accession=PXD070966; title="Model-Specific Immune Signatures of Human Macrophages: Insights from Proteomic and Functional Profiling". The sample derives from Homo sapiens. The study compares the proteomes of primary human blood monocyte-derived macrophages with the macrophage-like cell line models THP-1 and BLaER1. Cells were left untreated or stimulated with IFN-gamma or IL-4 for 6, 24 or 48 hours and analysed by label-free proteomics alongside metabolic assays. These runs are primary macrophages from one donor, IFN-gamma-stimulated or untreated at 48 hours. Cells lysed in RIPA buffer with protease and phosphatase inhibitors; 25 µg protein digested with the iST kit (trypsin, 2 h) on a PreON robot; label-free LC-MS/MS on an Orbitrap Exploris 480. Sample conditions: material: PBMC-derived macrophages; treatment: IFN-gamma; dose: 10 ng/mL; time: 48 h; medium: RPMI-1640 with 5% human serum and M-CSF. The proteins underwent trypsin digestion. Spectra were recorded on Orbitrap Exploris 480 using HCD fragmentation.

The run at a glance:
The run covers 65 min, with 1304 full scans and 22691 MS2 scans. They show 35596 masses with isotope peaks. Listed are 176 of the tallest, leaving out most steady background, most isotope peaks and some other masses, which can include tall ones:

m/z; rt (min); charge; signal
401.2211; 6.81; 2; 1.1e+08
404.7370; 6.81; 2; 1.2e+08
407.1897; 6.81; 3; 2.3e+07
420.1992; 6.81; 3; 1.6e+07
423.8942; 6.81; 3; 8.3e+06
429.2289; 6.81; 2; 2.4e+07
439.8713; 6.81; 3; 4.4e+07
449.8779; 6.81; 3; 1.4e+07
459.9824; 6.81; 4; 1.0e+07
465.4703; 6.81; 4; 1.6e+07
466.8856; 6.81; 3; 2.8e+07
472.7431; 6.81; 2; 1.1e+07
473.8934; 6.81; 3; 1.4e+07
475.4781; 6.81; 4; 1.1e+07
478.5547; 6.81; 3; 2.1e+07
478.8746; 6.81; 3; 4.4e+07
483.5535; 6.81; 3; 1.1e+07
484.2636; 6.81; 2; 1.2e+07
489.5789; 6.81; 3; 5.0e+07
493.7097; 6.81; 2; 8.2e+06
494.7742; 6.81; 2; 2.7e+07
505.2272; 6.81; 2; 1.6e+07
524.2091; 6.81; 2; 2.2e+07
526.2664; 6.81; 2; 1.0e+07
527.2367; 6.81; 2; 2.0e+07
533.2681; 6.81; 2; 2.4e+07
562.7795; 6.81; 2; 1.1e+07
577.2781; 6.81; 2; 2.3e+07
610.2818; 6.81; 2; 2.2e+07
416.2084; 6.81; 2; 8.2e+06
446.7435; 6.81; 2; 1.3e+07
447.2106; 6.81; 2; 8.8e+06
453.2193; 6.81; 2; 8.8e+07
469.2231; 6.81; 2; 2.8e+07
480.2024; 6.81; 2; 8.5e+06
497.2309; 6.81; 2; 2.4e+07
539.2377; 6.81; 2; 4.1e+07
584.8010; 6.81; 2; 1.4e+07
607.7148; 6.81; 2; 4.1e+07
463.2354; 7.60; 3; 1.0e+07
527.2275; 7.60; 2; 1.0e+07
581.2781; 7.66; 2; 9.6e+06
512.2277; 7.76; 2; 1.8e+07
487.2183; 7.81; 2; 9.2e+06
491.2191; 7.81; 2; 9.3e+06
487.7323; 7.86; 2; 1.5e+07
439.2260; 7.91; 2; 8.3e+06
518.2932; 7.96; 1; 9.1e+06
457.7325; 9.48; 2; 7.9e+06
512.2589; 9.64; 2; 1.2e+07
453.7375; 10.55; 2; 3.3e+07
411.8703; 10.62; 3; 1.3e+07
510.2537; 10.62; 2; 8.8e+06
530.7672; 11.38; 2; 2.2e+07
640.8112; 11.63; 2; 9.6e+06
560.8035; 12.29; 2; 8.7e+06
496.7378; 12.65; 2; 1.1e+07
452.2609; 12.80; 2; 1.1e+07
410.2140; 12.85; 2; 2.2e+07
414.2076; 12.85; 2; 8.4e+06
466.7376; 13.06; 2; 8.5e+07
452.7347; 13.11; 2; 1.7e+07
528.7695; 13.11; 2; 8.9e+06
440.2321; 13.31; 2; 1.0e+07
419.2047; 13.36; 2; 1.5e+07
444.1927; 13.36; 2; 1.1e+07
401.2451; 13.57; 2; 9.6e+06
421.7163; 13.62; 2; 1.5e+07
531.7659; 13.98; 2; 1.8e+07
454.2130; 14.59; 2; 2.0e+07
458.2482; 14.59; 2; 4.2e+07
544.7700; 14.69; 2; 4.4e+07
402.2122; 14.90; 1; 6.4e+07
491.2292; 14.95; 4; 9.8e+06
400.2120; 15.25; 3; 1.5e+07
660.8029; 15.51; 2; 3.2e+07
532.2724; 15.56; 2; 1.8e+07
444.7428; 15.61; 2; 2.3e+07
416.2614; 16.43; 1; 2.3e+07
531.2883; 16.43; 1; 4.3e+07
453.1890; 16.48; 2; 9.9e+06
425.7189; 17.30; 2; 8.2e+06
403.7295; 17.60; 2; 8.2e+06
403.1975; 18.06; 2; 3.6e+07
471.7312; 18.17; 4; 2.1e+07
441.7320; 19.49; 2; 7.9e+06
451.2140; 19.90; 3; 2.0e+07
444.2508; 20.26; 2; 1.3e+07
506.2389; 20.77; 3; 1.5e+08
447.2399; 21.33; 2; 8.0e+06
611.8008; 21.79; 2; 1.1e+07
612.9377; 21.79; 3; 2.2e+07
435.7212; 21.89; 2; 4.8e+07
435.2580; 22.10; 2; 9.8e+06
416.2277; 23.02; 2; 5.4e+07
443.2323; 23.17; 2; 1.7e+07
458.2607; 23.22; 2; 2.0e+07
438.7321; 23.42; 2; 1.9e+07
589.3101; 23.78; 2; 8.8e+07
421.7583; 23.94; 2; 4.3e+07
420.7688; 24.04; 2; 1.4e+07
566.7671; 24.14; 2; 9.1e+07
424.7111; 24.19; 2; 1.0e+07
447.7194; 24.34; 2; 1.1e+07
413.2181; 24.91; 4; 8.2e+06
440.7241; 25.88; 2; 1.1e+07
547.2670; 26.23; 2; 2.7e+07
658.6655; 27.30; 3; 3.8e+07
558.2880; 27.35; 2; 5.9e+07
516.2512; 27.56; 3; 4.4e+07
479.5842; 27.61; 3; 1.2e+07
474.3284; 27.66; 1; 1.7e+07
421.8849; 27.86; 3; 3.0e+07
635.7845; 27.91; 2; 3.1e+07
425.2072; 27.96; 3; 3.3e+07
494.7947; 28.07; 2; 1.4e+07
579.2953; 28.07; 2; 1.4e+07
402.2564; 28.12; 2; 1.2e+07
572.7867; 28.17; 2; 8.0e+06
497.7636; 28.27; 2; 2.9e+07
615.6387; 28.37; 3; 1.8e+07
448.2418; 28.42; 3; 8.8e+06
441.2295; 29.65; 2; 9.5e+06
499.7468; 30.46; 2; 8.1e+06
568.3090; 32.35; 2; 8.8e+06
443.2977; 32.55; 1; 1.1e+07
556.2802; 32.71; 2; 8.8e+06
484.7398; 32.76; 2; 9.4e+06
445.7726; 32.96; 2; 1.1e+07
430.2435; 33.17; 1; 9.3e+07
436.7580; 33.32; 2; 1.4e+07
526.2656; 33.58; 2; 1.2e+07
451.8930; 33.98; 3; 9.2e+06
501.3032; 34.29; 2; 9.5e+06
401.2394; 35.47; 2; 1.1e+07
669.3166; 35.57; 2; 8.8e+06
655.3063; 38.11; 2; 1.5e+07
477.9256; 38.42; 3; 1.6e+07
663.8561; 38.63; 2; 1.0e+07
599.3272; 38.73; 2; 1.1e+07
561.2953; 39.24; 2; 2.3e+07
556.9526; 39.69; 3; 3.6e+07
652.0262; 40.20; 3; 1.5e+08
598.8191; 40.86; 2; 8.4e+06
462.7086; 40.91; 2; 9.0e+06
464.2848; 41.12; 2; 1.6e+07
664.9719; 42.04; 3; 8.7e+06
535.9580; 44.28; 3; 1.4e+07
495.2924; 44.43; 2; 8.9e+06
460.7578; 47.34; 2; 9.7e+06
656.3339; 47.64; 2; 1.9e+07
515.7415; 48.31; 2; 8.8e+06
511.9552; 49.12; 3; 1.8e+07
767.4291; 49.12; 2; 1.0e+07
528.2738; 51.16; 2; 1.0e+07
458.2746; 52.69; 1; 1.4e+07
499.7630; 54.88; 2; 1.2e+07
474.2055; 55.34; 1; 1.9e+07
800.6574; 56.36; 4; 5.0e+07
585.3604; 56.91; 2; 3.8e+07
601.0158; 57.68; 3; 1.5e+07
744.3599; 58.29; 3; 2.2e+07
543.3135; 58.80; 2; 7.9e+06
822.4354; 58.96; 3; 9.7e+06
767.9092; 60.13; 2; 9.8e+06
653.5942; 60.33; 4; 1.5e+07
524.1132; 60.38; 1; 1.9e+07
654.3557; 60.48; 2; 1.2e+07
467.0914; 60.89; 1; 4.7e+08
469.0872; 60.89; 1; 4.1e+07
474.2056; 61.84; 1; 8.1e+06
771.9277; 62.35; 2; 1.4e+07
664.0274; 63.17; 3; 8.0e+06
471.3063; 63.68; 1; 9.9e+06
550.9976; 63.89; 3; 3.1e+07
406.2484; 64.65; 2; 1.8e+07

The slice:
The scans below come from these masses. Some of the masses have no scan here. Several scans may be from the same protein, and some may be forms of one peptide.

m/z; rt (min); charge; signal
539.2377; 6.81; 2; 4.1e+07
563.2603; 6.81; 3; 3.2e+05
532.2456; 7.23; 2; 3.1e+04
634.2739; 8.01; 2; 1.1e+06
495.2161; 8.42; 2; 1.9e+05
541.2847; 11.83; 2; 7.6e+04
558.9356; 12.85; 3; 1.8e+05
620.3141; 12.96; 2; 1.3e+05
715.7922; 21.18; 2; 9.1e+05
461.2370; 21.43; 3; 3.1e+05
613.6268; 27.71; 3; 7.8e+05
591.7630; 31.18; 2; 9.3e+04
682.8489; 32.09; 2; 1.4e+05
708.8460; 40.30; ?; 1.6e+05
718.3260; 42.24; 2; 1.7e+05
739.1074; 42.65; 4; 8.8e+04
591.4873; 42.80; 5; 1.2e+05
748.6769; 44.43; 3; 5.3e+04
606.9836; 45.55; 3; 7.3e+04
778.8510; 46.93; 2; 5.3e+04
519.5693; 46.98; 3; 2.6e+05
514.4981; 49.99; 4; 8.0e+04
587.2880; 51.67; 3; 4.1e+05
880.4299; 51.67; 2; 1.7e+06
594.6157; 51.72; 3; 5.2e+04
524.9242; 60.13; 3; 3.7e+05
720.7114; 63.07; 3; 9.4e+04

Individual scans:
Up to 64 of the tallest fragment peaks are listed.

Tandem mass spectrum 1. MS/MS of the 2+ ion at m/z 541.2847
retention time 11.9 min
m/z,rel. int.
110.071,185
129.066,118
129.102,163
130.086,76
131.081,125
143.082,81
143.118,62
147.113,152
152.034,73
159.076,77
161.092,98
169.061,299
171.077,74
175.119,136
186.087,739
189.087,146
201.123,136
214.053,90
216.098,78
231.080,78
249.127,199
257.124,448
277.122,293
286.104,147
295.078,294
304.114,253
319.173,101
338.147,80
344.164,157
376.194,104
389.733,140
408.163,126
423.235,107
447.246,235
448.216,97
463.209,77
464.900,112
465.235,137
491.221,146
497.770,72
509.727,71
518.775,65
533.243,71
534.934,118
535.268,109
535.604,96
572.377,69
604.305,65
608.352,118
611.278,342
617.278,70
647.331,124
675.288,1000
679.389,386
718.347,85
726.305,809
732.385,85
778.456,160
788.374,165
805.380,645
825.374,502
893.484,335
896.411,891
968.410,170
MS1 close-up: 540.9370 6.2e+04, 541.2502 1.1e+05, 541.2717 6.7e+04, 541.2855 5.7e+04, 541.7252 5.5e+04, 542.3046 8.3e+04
Call: STDVAK[Carbamidomethyl]TFR, 0.90
From: Plastin-2 (LCP1, P13796)
Peaks accounted for: 175.119 [y1] | 423.235 [y3] | 608.352 [y4] | 679.389 [y5] | 778.456 [y6] | 389.733 [y6^2] | 893.484 [y7] | 447.246 [y7^2] | 497.770 [y8^2] | 189.087 [b2] | 304.114 [b3] | 171.077 [b2-H2O] | 286.104 [b3-H2O] | 161.092 [a2]

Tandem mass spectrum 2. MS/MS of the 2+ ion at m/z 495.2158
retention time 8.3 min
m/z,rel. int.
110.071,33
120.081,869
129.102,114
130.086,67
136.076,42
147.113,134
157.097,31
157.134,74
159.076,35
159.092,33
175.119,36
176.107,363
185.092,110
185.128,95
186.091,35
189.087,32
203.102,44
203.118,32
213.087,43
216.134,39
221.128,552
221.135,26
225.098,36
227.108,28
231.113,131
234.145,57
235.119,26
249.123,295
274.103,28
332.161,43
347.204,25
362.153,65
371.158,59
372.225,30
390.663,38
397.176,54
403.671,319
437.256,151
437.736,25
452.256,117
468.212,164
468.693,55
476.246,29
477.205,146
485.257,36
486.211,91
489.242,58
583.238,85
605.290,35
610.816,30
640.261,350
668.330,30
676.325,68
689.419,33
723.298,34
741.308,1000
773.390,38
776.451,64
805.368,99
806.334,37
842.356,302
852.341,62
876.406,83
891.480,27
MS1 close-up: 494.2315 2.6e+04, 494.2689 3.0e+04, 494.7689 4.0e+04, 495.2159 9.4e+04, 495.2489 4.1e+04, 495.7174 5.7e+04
Call: FTTGDAM[Dioxidation]SK, 0.90
From: Coactosin-like protein (COTL1, Q14019)
Peaks accounted for: 147.113 [y1] | 234.145 [y2] | 397.176 [y3] | 468.212 [y4] | 583.238 [y5] | 640.261 [y6] | 741.308 [y7] | 371.158 [y7^2] | 842.356 [y8] | 249.123 [b2] | 129.102 [y1-H2O] | 130.086 [y1-NH3] | 216.134 [y2-H2O] | 723.298 [y7-H2O] | 362.153 [y7-H2O^2] | 231.113 [b2-H2O] | 332.161 [b3-H2O] | 221.128 [a2] | 486.211 [parent-H2O^2] | 159.076 [internal TG] | 185.092 [internal TT-H2O] | 203.102 [internal TT] | 274.103 [internal TGD] | 120.081 [F immonium]

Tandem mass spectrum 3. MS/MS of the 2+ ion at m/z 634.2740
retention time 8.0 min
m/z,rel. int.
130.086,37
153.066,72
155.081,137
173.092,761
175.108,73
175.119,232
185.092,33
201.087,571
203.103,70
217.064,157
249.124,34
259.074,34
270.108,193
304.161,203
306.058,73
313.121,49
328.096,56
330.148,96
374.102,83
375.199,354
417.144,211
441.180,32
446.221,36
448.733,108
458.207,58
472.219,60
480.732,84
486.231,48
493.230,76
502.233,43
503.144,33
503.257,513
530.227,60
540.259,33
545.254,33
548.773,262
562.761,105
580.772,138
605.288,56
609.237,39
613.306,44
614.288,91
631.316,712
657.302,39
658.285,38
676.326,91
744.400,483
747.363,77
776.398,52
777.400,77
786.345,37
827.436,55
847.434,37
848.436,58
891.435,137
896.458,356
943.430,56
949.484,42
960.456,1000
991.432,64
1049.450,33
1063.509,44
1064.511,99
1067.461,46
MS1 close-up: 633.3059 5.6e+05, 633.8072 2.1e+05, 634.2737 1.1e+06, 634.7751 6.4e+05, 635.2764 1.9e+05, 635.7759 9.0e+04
Call: AEC[Carbamidomethyl]M[Dioxidation]LQQAER, 0.90
From: Plastin-2 (LCP1, P13796)
Peaks accounted for: 175.119 [y1] | 304.161 [y2] | 375.199 [y3] | 503.257 [y4] | 631.316 [y5] | 744.400 [y6] | 1067.461 [y8] | 201.087 [b2] | 486.231 [y4-NH3] | 613.306 [y5-H2O] | 614.288 [y5-NH3] | 1049.450 [y8-H2O] | 173.092 [a2]

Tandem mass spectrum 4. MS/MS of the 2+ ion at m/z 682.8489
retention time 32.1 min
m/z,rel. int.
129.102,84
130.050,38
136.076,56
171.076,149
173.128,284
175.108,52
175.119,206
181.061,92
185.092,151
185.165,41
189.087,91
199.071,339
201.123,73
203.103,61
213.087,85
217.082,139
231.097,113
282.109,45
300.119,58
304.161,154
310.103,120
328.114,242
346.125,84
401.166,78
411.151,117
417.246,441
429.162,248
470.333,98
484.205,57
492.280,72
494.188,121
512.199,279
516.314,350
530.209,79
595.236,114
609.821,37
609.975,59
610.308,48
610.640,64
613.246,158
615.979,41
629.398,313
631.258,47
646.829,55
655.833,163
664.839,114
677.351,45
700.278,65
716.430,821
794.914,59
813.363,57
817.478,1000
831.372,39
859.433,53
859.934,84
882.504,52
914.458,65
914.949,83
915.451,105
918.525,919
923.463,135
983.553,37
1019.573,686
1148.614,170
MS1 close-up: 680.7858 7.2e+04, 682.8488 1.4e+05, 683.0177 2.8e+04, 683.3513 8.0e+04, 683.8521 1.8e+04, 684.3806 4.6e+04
Call: ESETTTSLVLER, 0.99
From: Single-stranded DNA-binding protein, mitochondrial (SSBP1, Q04837)
Peaks accounted for: 175.119 [y1] | 304.161 [y2] | 417.246 [y3] | 516.314 [y4] | 629.398 [y5] | 716.430 [y6] | 817.478 [y7] | 918.525 [y8] | 1019.573 [y9] | 1148.614 [y10] | 217.082 [b2] | 346.125 [b3] | 199.071 [b2-H2O] | 328.114 [b3-H2O] | 429.162 [b4-H2O] | 530.209 [b5-H2O] | 631.258 [b6-H2O] | 831.372 [b8-H2O] | 189.087 [a2] | 173.128 [internal SL-CO] | 175.108 [internal TT-CO] | 185.092 [internal TT-H2O] | 201.123 [internal SL] | 203.103 [internal TT] | 213.087 [internal ET-H2O] | 231.097 [internal ET]

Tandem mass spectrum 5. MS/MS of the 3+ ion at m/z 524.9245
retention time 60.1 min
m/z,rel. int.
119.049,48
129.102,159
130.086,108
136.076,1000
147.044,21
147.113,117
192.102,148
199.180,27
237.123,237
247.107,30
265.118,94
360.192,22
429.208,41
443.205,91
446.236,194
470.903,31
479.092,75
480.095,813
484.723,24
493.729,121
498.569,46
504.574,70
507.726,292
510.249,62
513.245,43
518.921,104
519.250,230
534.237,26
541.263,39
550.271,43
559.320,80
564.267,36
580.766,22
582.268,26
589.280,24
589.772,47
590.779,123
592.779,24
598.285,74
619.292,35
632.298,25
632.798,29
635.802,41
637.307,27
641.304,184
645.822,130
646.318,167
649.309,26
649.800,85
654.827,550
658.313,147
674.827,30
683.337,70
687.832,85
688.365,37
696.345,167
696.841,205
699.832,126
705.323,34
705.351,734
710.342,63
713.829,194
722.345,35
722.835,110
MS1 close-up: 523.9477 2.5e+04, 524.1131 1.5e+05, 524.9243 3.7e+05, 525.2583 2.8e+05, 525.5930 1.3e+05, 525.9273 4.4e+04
Call: YTLNILEEIGGGQK and a calcium ion in place of two protons (+37.947 Da), position not fixed by the fragments, 0.90
From: Plastin-2 (LCP1, P13796)
Peaks accounted for: 147.113 [y1] | 446.236 [y5] | 559.320 [y6] | 688.365 [y7] | 484.723 [y9^2] | 541.263 [y10^2] | 598.285 [y11^2] | 654.827 [y12^2] | 705.351 [y13^2] | 265.118 [b2] | 129.102 [y1-H2O] | 130.086 [y1-NH3] | 429.208 [y5-NH3] | 589.280 [y11-H2O^2] | 589.772 [y11-NH3^2] | 645.822 [y12-H2O^2] | 646.318 [y12-NH3^2] | 696.345 [y13-H2O^2] | 696.841 [y13-NH3^2] | 247.107 [b2-H2O] | 360.192 [b3-H2O] | 237.123 [a2] | 518.921 [parent-H2O^3] | 519.250 [parent-NH3^3] | 136.076 [Y immonium]

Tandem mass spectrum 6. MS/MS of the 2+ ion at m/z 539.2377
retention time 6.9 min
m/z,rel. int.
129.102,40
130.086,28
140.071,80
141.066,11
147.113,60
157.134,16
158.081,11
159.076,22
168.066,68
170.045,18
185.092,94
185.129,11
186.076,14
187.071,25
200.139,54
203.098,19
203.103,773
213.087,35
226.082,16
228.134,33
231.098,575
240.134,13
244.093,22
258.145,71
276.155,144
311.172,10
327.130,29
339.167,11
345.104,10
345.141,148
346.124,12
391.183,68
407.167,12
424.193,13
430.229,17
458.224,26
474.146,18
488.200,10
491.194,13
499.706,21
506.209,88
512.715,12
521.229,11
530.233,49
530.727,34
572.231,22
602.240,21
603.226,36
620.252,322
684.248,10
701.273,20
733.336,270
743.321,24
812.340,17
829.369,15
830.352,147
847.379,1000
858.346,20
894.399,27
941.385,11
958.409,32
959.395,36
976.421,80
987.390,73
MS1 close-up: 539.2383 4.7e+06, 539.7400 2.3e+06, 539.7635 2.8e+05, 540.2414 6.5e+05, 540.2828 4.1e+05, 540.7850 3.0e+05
Call: TENLNDDEK, 0.99
From: Plastin-2 (LCP1, P13796)
Peaks accounted for: 147.113 [y1] | 276.155 [y2] | 391.183 [y3] | 506.209 [y4] | 620.252 [y5] | 733.336 [y6] | 847.379 [y7] | 424.193 [y7^2] | 976.421 [y8] | 231.098 [b2] | 345.141 [b3] | 458.224 [b4] | 129.102 [y1-H2O] | 130.086 [y1-NH3] | 258.145 [y2-H2O] | 488.200 [y4-H2O] | 602.240 [y5-H2O] | 603.226 [y5-NH3] | 829.369 [y7-H2O] | 830.352 [y7-NH3] | 958.409 [y8-H2O] | 959.395 [y8-NH3] | 213.087 [b2-H2O] | 327.130 [b3-H2O] | 203.103 [a2] | 430.229 [a4] | 530.233 [parent-H2O^2] | 530.727 [parent-NH3^2] | 200.139 [internal NL-CO] | 226.082 [internal EN-H2O] | 228.134 [internal NL] | 244.093 [internal EN] | 345.104 [internal NDD] | 474.146 [internal NDDE]

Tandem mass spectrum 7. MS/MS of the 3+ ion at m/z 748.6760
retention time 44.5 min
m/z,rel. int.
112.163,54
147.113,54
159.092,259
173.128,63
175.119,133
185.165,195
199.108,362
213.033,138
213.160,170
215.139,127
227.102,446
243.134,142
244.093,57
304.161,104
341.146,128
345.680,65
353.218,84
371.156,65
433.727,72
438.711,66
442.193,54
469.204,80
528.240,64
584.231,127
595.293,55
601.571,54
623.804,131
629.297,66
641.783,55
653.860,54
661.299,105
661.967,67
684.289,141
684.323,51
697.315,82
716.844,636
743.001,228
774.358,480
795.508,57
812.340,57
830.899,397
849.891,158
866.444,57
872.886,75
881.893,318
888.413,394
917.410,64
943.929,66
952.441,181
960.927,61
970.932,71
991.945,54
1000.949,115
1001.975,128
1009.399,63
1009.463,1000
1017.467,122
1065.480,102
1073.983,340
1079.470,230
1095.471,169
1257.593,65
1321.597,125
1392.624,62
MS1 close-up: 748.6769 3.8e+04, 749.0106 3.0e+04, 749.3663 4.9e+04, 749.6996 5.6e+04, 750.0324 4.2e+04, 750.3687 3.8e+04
Call: PENQDIDWGALEGETREER, 0.99
From: Plastin-2 (LCP1, P13796)
Peaks accounted for: 175.119 [y1] | 304.161 [y2] | 345.680 [y5^2] | 438.711 [y7^2] | 595.293 [y10^2] | 623.804 [y11^2] | 716.844 [y12^2] | 774.358 [y13^2] | 830.899 [y14^2] | 888.413 [y15^2] | 952.441 [y16^2] | 1009.463 [y17^2] | 1073.983 [y18^2] | 227.102 [b2] | 341.146 [b3] | 469.204 [b4] | 584.231 [b5] | 697.315 [b6] | 812.340 [b7] | 970.932 [b17^2] | 943.929 [y16-NH3^2] | 1000.949 [y17-NH3^2] | 1065.480 [y18-NH3^2] | 199.108 [a2] | 743.001 [parent-NH3^3] | 215.139 [internal LE-CO] | 243.134 [internal LE] | 244.093 [internal EN] | 159.092 [W immonium]

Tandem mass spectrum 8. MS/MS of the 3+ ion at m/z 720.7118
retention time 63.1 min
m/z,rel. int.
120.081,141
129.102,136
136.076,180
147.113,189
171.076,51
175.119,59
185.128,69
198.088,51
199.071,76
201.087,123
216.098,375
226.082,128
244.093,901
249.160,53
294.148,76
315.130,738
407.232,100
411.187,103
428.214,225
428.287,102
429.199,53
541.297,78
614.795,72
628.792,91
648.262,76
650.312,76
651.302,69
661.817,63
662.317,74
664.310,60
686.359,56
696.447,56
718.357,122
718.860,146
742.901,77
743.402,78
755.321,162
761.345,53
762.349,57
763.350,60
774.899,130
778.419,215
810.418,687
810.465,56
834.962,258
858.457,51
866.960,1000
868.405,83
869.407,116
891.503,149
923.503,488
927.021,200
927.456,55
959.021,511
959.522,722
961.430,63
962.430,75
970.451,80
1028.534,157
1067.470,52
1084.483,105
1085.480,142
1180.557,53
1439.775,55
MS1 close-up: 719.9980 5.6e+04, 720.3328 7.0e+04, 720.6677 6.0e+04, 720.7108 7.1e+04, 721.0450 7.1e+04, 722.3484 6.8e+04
Call: NEALIALLREGESLEDLM[Oxidation]K, 0.99
From: Plastin-2 (LCP1, P13796)
Peaks accounted for: 147.113 [y1] | 294.148 [y2] | 407.232 [y3] | 651.302 [y5] | 661.817 [y11^2] | 718.357 [y12^2] | 774.899 [y13^2] | 810.418 [y14^2] | 866.960 [y15^2] | 923.503 [y16^2] | 959.021 [y17^2] | 244.093 [b2] | 315.130 [b3] | 428.214 [b4] | 541.297 [b5] | 129.102 [y1-H2O] | 686.359 [y12-CH4SO^2] | 742.901 [y13-CH4SO^2] | 778.419 [y14-CH4SO^2] | 834.962 [y15-CH4SO^2] | 891.503 [y16-CH4SO^2] | 927.021 [y17-CH4SO^2] | 226.082 [b2-H2O] | 411.187 [b4-NH3] | 216.098 [a2] | 185.128 [internal AL] | 201.087 [internal EA] | 662.317 [y11^2 isotope] | 718.860 [y12^2 isotope] | 743.402 [y13-CH4SO^2 isotope] | 959.522 [y17^2 isotope]
Another precursor seems to contribute: QAFDDAIAELDTLNEDSYK, 3+, precursor 720.00. Ions: 648.262 [b6] | 755.321 [y6] | 761.345 [b7] | 868.405 [y7] | 961.430 [b9] | 1084.483 [y9]

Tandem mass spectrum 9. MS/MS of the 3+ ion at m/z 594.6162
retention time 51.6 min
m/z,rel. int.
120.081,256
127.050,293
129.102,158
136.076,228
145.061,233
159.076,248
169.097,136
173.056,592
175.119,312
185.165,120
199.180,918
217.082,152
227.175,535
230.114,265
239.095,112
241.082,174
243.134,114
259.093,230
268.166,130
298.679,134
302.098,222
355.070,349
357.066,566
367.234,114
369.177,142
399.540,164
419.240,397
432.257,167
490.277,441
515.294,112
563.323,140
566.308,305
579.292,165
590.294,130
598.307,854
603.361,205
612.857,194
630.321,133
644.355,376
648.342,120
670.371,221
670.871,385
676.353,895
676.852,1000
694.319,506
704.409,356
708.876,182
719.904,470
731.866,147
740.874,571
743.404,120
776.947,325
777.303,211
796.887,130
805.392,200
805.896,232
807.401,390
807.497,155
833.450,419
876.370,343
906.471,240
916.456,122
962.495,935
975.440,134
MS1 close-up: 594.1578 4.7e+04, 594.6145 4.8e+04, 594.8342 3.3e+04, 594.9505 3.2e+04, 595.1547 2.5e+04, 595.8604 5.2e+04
Call: none found

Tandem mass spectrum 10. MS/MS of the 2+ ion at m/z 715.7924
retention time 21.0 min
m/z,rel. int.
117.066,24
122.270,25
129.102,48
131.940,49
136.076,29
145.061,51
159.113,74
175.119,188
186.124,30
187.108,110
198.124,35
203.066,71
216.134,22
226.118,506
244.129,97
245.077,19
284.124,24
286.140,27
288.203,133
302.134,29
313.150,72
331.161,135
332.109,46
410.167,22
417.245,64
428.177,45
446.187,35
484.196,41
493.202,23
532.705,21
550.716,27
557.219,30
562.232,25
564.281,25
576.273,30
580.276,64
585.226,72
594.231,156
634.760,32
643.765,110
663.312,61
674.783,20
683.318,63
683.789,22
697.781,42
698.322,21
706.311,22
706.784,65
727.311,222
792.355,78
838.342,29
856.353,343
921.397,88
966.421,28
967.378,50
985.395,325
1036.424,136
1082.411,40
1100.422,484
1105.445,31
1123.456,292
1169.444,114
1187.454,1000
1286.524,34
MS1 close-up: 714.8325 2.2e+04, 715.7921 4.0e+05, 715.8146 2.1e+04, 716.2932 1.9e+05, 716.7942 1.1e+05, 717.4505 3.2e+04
Call: GSVSDEEM[Oxidation]M[Dioxidation]ELR, 0.90
From: Plastin-2 (LCP1, P13796)
Peaks accounted for: 175.119 [y1] | 288.203 [y2] | 417.245 [y3] | 580.276 [y4] | 727.311 [y5] | 856.353 [y6] | 985.395 [y7] | 493.202 [y7^2] | 1100.422 [y8] | 550.716 [y8^2] | 1187.454 [y9] | 594.231 [y9^2] | 1286.524 [y10] | 643.765 [y10^2] | 145.061 [b2] | 244.129 [b3] | 331.161 [b4] | 446.187 [b5] | 663.312 [y5-CH4SO] | 792.355 [y6-CH4SO] | 838.342 [y6-H2O] | 921.397 [y7-CH4SO] | 967.378 [y7-H2O] | 484.196 [y7-H2O^2] | 1036.424 [y8-CH4SO] | 1082.411 [y8-H2O] | 1123.456 [y9-CH4SO] | 1169.444 [y9-H2O] | 562.232 [y9-CH4SO^2] | 585.226 [y9-H2O^2] | 634.760 [y10-H2O^2] | 226.118 [b3-H2O] | 313.150 [b4-H2O] | 428.177 [b5-H2O] | 557.219 [b6-H2O] | 117.066 [a2] | 216.134 [a3] | 683.789 [parent-CH4SO^2] | 706.784 [parent-H2O^2] | 159.113 [internal SV-CO] | 187.108 [internal SV] | 203.066 [internal SD] | 245.077 [internal DE] | 284.124 [internal VSD-H2O] | 302.134 [internal VSD] | 332.109 [internal SDE]

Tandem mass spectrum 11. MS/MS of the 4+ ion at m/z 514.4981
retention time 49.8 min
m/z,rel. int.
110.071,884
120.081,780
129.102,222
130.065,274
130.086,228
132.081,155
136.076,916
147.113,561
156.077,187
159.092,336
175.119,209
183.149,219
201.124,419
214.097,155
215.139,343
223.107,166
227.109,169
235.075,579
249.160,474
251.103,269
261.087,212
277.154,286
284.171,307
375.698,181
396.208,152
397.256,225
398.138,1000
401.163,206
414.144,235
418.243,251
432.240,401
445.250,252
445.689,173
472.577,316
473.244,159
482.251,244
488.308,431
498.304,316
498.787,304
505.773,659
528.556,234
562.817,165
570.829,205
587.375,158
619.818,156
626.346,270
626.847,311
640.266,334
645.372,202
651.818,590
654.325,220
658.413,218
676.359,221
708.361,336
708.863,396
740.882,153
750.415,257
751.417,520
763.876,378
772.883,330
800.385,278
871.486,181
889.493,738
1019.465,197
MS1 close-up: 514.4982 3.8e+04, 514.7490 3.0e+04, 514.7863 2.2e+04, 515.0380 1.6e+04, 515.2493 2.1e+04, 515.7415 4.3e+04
Call: M[Oxidation]SYLELM[Oxidation]EHPFFTLHK, 0.99
From: Dual specificity mitogen-activated protein kinase kinase 3 (MAP2K3, P46734)
Peaks accounted for: 147.113 [y1] | 284.171 [y2] | 397.256 [y3] | 498.304 [y4] | 645.372 [y5] | 889.493 [y7] | 445.250 [y7^2] | 651.818 [y10^2] | 708.361 [y11^2] | 472.577 [y11^3] | 772.883 [y12^2] | 235.075 [b2] | 398.138 [b3] | 640.266 [b5] | 129.102 [y1-H2O] | 130.086 [y1-NH3] | 871.486 [y7-H2O] | 619.818 [y10-CH4SO^2] | 676.359 [y11-CH4SO^2] | 740.882 [y12-CH4SO^2] | 763.876 [y12-H2O^2] | 215.139 [internal TL] | 223.107 [internal SY-CO] | 249.160 [internal YL-CO] | 251.103 [internal SY] | 277.154 [internal YL] | 414.144 [internal M[Oxidation]EH] | 110.071 [H immonium] | 120.081 [F immonium] | 136.076 [Y immonium] | 708.863 [y11^2 isotope]

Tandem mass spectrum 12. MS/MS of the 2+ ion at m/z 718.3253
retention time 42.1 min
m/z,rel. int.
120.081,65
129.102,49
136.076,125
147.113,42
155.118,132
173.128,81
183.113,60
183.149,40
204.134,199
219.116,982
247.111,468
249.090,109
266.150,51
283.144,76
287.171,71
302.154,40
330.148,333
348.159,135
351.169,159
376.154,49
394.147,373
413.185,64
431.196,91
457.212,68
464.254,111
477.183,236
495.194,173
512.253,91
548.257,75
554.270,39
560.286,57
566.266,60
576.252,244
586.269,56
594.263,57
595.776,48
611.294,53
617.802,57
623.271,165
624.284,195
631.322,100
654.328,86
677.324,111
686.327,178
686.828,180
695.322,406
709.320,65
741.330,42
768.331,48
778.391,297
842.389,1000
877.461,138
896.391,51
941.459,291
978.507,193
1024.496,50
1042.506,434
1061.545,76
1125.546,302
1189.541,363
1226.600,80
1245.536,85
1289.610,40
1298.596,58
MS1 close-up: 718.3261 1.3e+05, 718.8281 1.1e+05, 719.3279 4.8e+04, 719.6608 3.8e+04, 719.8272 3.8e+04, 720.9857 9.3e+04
Call: MVM[Dioxidation]TVFAC[Carbamidomethyl]LM[Oxidation]GK, 0.75; else M[Dioxidation]VMTVFAC[Carbamidomethyl]LM[Oxidation]GK, 0.15
From: Plastin-2 (LCP1, P13796) (or a close relative)
Fragments explained for the leading candidate: 147.113 [y1] | 204.134 [y2] | 351.169 [y3] | 464.254 [y4] | 624.284 [y5] | 695.322 [y6] | 842.389 [y7] | 941.459 [y8] | 1042.506 [y9] | 394.147 [b3] | 495.194 [b4] | 594.263 [b5] | 741.330 [b6] | 129.102 [y1-H2O] | 287.171 [y3-CH4SO] | 560.286 [y5-CH4SO] | 631.322 [y6-CH4SO] | 778.391 [y7-CH4SO] | 413.185 [y7-NH3^2] | 877.461 [y8-CH4SO] | 978.507 [y9-CH4SO] | 1024.496 [y9-H2O] | 477.183 [b4-H2O] | 576.252 [b5-H2O] | 566.266 [a5] | 686.327 [parent-CH4SO^2] | 709.320 [parent-H2O^2] | 120.081 [F immonium] | 686.828 [parent-CH4SO^2 isotope]

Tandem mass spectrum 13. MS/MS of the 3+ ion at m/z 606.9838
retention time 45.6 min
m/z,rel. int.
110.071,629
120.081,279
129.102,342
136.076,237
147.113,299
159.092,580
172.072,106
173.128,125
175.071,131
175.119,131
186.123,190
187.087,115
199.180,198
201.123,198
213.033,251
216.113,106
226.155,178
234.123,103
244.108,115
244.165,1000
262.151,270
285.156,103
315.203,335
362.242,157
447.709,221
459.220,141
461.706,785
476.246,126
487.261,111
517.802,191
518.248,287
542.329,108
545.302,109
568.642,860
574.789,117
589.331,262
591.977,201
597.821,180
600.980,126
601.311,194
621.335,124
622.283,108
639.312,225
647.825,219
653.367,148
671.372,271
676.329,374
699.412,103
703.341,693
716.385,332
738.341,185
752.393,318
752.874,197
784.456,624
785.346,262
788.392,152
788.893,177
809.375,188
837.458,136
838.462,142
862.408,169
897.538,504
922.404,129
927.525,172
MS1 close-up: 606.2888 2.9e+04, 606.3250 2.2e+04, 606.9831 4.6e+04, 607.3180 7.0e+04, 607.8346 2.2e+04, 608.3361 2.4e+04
Call: DSK[Carbamidomethyl]AYYHLLEQVAPK, 0.70
From: Plastin-2 (LCP1, P13796), if the peptide is right
Peaks accounted for: 147.113 [y1] | 244.165 [y2] | 315.203 [y3] | 542.329 [y5] | 671.372 [y6] | 784.456 [y7] | 897.538 [y8] | 517.802 [y9^2] | 716.385 [y12^2] | 568.642 [y14^3] | 459.220 [b4] | 622.283 [b5] | 785.346 [b6] | 922.404 [b7] | 461.706 [b7^2] | 518.248 [b8^2] | 574.789 [b9^2] | 639.312 [b10^2] | 703.341 [b11^2] | 752.874 [b12^2] | 788.392 [b13^2] | 129.102 [y1-H2O] | 226.155 [y2-H2O] | 653.367 [y6-H2O] | 175.071 [a2] | 600.980 [parent-H2O^3] | 601.311 [parent-NH3^3] | 110.071 [H immonium] | 136.076 [Y immonium] | 788.893 [b13^2 isotope]

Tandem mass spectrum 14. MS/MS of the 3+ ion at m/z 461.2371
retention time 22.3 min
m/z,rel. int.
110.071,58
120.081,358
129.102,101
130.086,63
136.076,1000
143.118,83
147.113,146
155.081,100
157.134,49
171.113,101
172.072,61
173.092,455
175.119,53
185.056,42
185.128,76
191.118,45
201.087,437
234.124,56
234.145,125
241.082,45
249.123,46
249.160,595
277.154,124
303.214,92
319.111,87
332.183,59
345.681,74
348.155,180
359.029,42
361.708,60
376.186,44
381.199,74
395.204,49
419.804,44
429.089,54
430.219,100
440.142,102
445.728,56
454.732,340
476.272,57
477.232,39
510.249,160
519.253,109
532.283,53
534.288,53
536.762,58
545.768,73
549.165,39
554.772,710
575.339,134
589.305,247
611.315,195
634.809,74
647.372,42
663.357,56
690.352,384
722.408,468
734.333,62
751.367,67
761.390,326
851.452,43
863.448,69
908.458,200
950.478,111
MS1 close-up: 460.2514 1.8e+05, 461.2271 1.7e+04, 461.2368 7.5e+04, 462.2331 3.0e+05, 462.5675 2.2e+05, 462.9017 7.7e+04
Call: IGNFSTDIK[Carbamidomethyl]DSK, 0.40
From: Plastin-2 (LCP1, P13796), if the peptide is right
Peaks accounted for: 147.113 [y1] | 234.145 [y2] | 534.288 [y4] | 647.372 [y5] | 863.448 [y7] | 950.478 [y8] | 634.809 [y11^2] | 171.113 [b2] | 519.253 [b5] | 129.102 [y1-H2O] | 130.086 [y1-NH3] | 143.118 [a2] | 120.081 [F immonium]

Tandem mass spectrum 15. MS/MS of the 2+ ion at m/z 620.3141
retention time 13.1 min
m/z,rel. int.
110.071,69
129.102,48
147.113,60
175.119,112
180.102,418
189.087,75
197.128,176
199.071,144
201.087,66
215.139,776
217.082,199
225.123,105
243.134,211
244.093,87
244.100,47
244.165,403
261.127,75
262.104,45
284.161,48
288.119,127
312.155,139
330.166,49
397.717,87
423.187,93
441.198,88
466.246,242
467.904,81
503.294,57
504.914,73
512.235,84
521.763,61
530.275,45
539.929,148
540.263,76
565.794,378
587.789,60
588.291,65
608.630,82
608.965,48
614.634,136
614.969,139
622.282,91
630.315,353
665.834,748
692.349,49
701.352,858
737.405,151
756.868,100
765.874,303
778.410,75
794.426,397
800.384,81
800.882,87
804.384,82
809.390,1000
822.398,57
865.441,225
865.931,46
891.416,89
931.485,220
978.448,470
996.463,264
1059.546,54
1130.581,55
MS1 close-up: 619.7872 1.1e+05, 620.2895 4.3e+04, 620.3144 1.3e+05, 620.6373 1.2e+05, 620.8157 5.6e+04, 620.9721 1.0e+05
Call: SSSISSFK[Carbamidomethyl]DPK, 0.35
From: Plastin-2 (LCP1, P13796), if the peptide is right
Peaks accounted for: 147.113 [y1] | 244.165 [y2] | 778.410 [y6] | 865.441 [y7] | 262.104 [b3] | 996.463 [b9] | 129.102 [y1-H2O] | 244.093 [b3-H2O] | 978.448 [b9-H2O]

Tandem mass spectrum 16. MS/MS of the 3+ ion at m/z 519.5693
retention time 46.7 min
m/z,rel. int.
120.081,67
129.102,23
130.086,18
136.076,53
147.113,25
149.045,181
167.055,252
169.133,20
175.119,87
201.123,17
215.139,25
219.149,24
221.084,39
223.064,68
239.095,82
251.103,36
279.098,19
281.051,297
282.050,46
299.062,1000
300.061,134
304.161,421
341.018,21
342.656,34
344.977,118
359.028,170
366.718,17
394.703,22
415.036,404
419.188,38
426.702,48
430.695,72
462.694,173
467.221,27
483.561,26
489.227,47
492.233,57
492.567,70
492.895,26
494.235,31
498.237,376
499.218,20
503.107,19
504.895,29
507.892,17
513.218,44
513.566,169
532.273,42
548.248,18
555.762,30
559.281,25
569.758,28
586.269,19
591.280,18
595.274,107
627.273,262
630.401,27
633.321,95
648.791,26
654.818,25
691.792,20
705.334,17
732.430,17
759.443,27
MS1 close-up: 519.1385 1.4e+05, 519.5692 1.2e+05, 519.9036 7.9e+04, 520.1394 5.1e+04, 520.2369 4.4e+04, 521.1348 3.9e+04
Call: M[Oxidation]INLSVPDTIDER with a calcium ion in place of two protons (+37.947 Da) (unlocalised), 0.85
From: Plastin-2 (LCP1, P13796) (or a close relative)
Peaks accounted for: 175.119 [y1] | 304.161 [y2] | 419.188 [y3] | 532.273 [y4] | 633.321 [y5] | 648.791 [y11^2] | 705.334 [y12^2] | 498.237 [parent-CH4SO^3] | 513.566 [parent-H2O^3]

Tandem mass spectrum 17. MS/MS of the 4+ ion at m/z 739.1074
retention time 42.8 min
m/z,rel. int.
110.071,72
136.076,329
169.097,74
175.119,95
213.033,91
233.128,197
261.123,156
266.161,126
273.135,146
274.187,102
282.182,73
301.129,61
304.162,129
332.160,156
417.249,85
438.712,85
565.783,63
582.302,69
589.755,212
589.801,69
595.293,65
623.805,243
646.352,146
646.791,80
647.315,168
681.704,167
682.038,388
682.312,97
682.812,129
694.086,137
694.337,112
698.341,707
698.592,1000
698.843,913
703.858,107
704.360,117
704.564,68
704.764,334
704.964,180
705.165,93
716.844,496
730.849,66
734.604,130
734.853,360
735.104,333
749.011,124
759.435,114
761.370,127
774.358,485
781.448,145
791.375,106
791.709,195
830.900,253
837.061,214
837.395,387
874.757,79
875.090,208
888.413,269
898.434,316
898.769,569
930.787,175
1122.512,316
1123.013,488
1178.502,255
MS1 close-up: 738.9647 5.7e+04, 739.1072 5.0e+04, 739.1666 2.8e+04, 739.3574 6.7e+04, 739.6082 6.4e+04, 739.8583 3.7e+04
Compared with scan 7, this peptide measures about 709.39 Da heavier. Recurring here: scan 7's y2, y7^2, y10^2, y11^2, y12^2, y13^2, y14^2 and y15^2.
Call: YPALHKPENQDIDWGALEGETREER, 0.99
From: Plastin-2 (LCP1, P13796)
Peaks accounted for: 175.119 [y1] | 304.162 [y2] | 438.712 [y7^2] | 595.293 [y10^2] | 623.805 [y11^2] | 716.844 [y12^2] | 774.358 [y13^2] | 830.900 [y14^2] | 888.413 [y15^2] | 1122.512 [y19^2] | 791.375 [y20^3] | 837.061 [y21^3] | 874.757 [y22^3] | 898.434 [y23^3] | 930.787 [y24^3] | 698.341 [y24^4] | 261.123 [b2] | 332.160 [b3] | 582.302 [b5] | 589.801 [b10^2] | 647.315 [b11^2] | 703.858 [b12^2] | 761.370 [b13^2] | 233.128 [a2] | 734.604 [parent-H2O^4] | 734.853 [parent-NH3^4] | 282.182 [internal PAL] | 110.071 [H immonium] | 136.076 [Y immonium] | 698.592 [y24^4 isotope] | 698.843 [y24^4 2nd isotope] | 704.360 [b12^2 isotope] | 735.104 [parent-NH3^4 isotope] | 791.709 [y20^3 isotope] | 837.395 [y21^3 isotope] | 875.090 [y22^3 isotope] | 898.769 [y23^3 isotope] | 1123.013 [y19^2 isotope]

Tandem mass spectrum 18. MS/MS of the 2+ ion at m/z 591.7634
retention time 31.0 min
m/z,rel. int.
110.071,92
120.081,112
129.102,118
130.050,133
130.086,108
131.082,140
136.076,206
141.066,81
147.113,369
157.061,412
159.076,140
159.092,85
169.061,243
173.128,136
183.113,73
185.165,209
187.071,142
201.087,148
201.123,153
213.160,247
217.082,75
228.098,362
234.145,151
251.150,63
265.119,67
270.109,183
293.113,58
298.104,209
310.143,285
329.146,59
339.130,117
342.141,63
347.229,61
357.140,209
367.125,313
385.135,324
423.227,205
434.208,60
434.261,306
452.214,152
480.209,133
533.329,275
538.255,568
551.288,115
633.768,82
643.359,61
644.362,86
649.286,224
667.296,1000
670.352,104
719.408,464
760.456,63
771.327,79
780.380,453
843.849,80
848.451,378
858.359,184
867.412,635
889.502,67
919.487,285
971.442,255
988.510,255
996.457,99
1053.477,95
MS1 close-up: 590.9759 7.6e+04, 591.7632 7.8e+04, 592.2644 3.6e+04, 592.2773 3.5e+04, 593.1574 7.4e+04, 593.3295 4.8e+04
Call: EGESLEDLM[Dioxidation]K, 0.90
From: Plastin-2 (LCP1, P13796)
Peaks accounted for: 147.113 [y1] | 310.143 [y2] | 423.227 [y3] | 538.255 [y4] | 667.296 [y5] | 780.380 [y6] | 867.412 [y7] | 434.208 [y7^2] | 996.457 [y8] | 1053.477 [y9] | 187.071 [b2] | 129.102 [y1-H2O] | 130.086 [y1-NH3] | 293.113 [y2-NH3] | 649.286 [y5-H2O] | 169.061 [b2-H2O] | 298.104 [b3-H2O] | 385.135 [b4-H2O] | 159.076 [a2] | 173.128 [internal SL-CO] | 183.113 [internal SL-H2O] | 201.123 [internal SL] | 217.082 [internal ES]

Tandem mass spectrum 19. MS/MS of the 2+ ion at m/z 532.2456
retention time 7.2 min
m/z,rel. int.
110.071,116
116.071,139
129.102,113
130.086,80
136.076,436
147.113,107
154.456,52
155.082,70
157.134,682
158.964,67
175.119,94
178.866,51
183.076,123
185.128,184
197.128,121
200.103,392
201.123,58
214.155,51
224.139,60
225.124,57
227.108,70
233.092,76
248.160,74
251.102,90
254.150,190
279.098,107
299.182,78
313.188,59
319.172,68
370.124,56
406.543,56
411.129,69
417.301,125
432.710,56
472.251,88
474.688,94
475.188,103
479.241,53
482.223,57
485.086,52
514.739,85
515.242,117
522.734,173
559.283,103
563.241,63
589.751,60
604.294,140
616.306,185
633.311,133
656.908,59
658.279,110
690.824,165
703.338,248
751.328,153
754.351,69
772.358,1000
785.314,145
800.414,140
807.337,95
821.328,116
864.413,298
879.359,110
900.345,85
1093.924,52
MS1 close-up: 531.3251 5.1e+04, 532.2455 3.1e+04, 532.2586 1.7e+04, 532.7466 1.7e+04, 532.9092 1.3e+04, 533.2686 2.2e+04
Call: unknown

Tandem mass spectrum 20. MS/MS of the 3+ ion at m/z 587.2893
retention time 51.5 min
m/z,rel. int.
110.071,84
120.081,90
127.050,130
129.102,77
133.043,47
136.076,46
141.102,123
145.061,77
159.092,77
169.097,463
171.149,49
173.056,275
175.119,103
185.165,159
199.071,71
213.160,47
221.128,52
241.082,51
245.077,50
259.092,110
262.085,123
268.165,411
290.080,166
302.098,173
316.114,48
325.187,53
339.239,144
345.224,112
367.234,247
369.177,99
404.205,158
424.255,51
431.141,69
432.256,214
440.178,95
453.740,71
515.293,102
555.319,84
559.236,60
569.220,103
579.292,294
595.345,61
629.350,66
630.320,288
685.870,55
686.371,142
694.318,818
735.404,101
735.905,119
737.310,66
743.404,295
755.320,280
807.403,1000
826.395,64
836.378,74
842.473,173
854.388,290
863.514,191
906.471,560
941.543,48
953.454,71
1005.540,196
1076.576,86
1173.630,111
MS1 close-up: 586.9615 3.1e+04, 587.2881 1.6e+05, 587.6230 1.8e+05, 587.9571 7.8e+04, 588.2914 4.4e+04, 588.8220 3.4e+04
Call: GDEEGVPAVVIDM[Oxidation]SGLR, 0.99
From: Plastin-2 (LCP1, P13796)
Peaks accounted for: 175.119 [y1] | 345.224 [y3] | 432.256 [y4] | 579.292 [y5] | 694.318 [y6] | 807.403 [y7] | 404.205 [y7^2] | 906.471 [y8] | 453.740 [y8^2] | 1005.540 [y9] | 1076.576 [y10] | 1173.630 [y11] | 173.056 [b2] | 302.098 [b3] | 431.141 [b4] | 755.320 [b8] | 854.388 [b9] | 953.454 [b10] | 515.293 [y5-CH4SO] | 630.320 [y6-CH4SO] | 743.404 [y7-CH4SO] | 842.473 [y8-CH4SO] | 941.543 [y9-CH4SO] | 569.220 [b6-H2O] | 737.310 [b8-H2O] | 836.378 [b9-H2O] | 145.061 [a2] | 826.395 [a9] | 141.102 [internal PA-CO] | 169.097 [internal PA] | 185.165 [internal VI-CO] | 213.160 [internal VI] | 241.082 [internal EE-H2O] | 245.077 [internal DE] | 259.092 [internal EE] | 268.165 [internal VPA] | 316.114 [internal EEG] | 325.187 [internal GVPA] | 367.234 [internal VPAV] | 595.345 [internal PAVVID]

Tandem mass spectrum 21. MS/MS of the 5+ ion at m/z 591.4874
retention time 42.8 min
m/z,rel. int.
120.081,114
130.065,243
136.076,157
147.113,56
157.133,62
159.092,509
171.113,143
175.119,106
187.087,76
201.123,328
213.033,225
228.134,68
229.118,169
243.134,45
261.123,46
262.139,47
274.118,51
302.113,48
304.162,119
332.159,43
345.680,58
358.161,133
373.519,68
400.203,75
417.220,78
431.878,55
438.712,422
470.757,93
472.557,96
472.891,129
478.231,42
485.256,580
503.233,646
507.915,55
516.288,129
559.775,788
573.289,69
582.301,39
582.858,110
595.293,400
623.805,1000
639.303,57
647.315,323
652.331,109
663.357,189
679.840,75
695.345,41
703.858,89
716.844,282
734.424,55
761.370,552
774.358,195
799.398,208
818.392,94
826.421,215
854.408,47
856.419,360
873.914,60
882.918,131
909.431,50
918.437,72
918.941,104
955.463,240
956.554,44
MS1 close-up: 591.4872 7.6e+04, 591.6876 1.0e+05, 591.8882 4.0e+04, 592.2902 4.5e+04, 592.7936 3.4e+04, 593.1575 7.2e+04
The same neutral mass as scan 17, at another charge and at about the same time. The peaks in common include scan 17's b13^2, y1, y2, y7^2, y10^2, y11^2, y12^2 and y13^2.
Call: YPALHKPENQDIDWGALEGETREER, 0.99
From: Plastin-2 (LCP1, P13796)
Peaks accounted for: 175.119 [y1] | 304.162 [y2] | 345.680 [y5^2] | 438.712 [y7^2] | 503.233 [y8^2] | 559.775 [y9^2] | 373.519 [y9^3] | 595.293 [y10^2] | 623.805 [y11^2] | 716.844 [y12^2] | 478.231 [y12^3] | 774.358 [y13^2] | 261.123 [b2] | 332.159 [b3] | 582.301 [b5] | 647.315 [b11^2] | 431.878 [b11^3] | 703.858 [b12^2] | 761.370 [b13^2] | 507.915 [b13^3] | 854.408 [b14^2] | 882.918 [b15^2] | 918.437 [b16^2] | 695.345 [b12-NH3^2] | 873.914 [b15-H2O^2] | 909.431 [b16-H2O^2] | 201.123 [internal DI-CO] | 229.118 [internal DI] | 243.134 [internal LE] | 274.118 [internal DW-CO] | 302.113 [internal DW] | 136.076 [Y immonium] | 159.092 [W immonium] | 918.941 [b16^2 isotope]

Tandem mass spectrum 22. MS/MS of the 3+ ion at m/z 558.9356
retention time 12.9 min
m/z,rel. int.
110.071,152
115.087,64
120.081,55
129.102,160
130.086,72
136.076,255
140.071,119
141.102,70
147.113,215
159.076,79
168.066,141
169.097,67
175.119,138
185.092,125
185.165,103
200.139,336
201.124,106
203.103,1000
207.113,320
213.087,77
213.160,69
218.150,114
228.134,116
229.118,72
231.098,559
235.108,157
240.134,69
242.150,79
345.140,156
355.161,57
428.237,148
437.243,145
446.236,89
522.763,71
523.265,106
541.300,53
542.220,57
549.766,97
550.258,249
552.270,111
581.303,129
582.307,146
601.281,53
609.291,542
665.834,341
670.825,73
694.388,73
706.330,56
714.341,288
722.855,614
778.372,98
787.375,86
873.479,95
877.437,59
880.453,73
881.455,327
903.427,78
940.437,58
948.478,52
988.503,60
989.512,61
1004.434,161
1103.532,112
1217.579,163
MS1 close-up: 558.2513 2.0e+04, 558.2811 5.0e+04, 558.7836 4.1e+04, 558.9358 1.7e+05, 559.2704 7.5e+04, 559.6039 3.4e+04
Relative to scan 6, this peptide measures about 597.32 Da heavier. The peaks in common include that scan's b2, b3 and y1. Shifted by that mass, divided by the ion's charge: that scan's y2 to 873.479 (y7 here), y3 to 988.503 (y8 here), y4 to 1103.532 (y9 here), y5 to 1217.579 (y10 here), y7^2 to 722.855 (y12^2 here).
Call: TENLNDDEK[Carbamidomethyl]LNNAK, 0.70
From: Plastin-2 (LCP1, P13796), if the peptide is right
Peaks accounted for: 147.113 [y1] | 218.150 [y2] | 446.236 [y4] | 873.479 [y7] | 437.243 [y7^2] | 988.503 [y8] | 1103.532 [y9] | 552.270 [y9^2] | 1217.579 [y10] | 609.291 [y10^2] | 665.834 [y11^2] | 722.855 [y12^2] | 787.375 [y13^2] | 231.098 [b2] | 345.140 [b3] | 129.102 [y1-H2O] | 130.086 [y1-NH3] | 200.139 [y2-H2O] | 201.124 [y2-NH3] | 428.237 [y7-H2O^2] | 714.341 [y12-NH3^2] | 778.372 [y13-H2O^2] | 213.087 [b2-H2O] | 203.103 [a2] | 228.134 [internal NL] | 989.512 [y8 isotope]

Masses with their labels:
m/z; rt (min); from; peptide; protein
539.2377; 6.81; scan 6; TENLNDDEK; LCP1
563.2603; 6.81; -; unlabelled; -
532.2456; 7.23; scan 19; unlabelled; -
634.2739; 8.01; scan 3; AEC[Carbamidomethyl]M[Dioxidation]LQQAER; LCP1
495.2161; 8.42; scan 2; FTTGDAM[Dioxidation]SK; COTL1
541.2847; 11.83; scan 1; STDVAK[Carbamidomethyl]TFR; LCP1
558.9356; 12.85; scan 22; TENLNDDEK[Carbamidomethyl]LNNAK (uncertain); LCP1, if the peptide is right
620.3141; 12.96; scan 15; SSSISSFK[Carbamidomethyl]DPK (only a guess); LCP1, if the peptide is right
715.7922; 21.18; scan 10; GSVSDEEM[Oxidation]M[Dioxidation]ELR; LCP1
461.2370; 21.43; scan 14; IGNFSTDIK[Carbamidomethyl]DSK (only a guess); LCP1, if the peptide is right
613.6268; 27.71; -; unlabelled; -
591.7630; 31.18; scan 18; EGESLEDLM[Dioxidation]K; LCP1
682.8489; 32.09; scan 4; ESETTTSLVLER; SSBP1
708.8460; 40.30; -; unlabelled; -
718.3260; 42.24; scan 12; MVM[Dioxidation]TVFAC[Carbamidomethyl]LM[Oxidation]GK (site uncertain); LCP1 (or a close relative)
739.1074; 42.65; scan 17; YPALHKPENQDIDWGALEGETREER; LCP1
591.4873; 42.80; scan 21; YPALHKPENQDIDWGALEGETREER; LCP1
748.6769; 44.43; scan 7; PENQDIDWGALEGETREER; LCP1
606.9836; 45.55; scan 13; DSK[Carbamidomethyl]AYYHLLEQVAPK (uncertain); LCP1, if the peptide is right
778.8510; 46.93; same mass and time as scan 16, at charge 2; M[Oxidation]INLSVPDTIDER with a calcium ion in place of two protons (+37.947 Da) (unlocalised); LCP1 (or a close relative)
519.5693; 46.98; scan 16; M[Oxidation]INLSVPDTIDER, carrying a calcium ion in place of two protons (+37.947 Da) at an undetermined site; LCP1 (or a close relative)
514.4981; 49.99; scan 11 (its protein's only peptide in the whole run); M[Oxidation]SYLELM[Oxidation]EHPFFTLHK; MAP2K3 (rests on one peptide)
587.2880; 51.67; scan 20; GDEEGVPAVVIDM[Oxidation]SGLR; LCP1
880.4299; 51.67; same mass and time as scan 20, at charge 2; GDEEGVPAVVIDM[Oxidation]SGLR; LCP1
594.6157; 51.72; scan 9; unlabelled; -
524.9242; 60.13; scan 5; YTLNILEEIGGGQK with a calcium ion in place of two protons (+37.947 Da); the site is not settled; LCP1
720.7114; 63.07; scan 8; NEALIALLREGESLEDLM[Oxidation]K; LCP1

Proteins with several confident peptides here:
- Scans 1, 3, 5, 6, 7, 8, 10, 12, 16, 17, 18, 20 and 21: 12 peptides of Plastin-2 (LCP1, P13796). These scans cover residues 4-15, 83-91, 166-178, 245-263, 310-326, 334-343, 374-398, 502-515, 571-579 and 611-622 of its 627 residues. 2 of the peptides could also come from a close relative. Scans 13, 14, 15 and 22 may belong here too.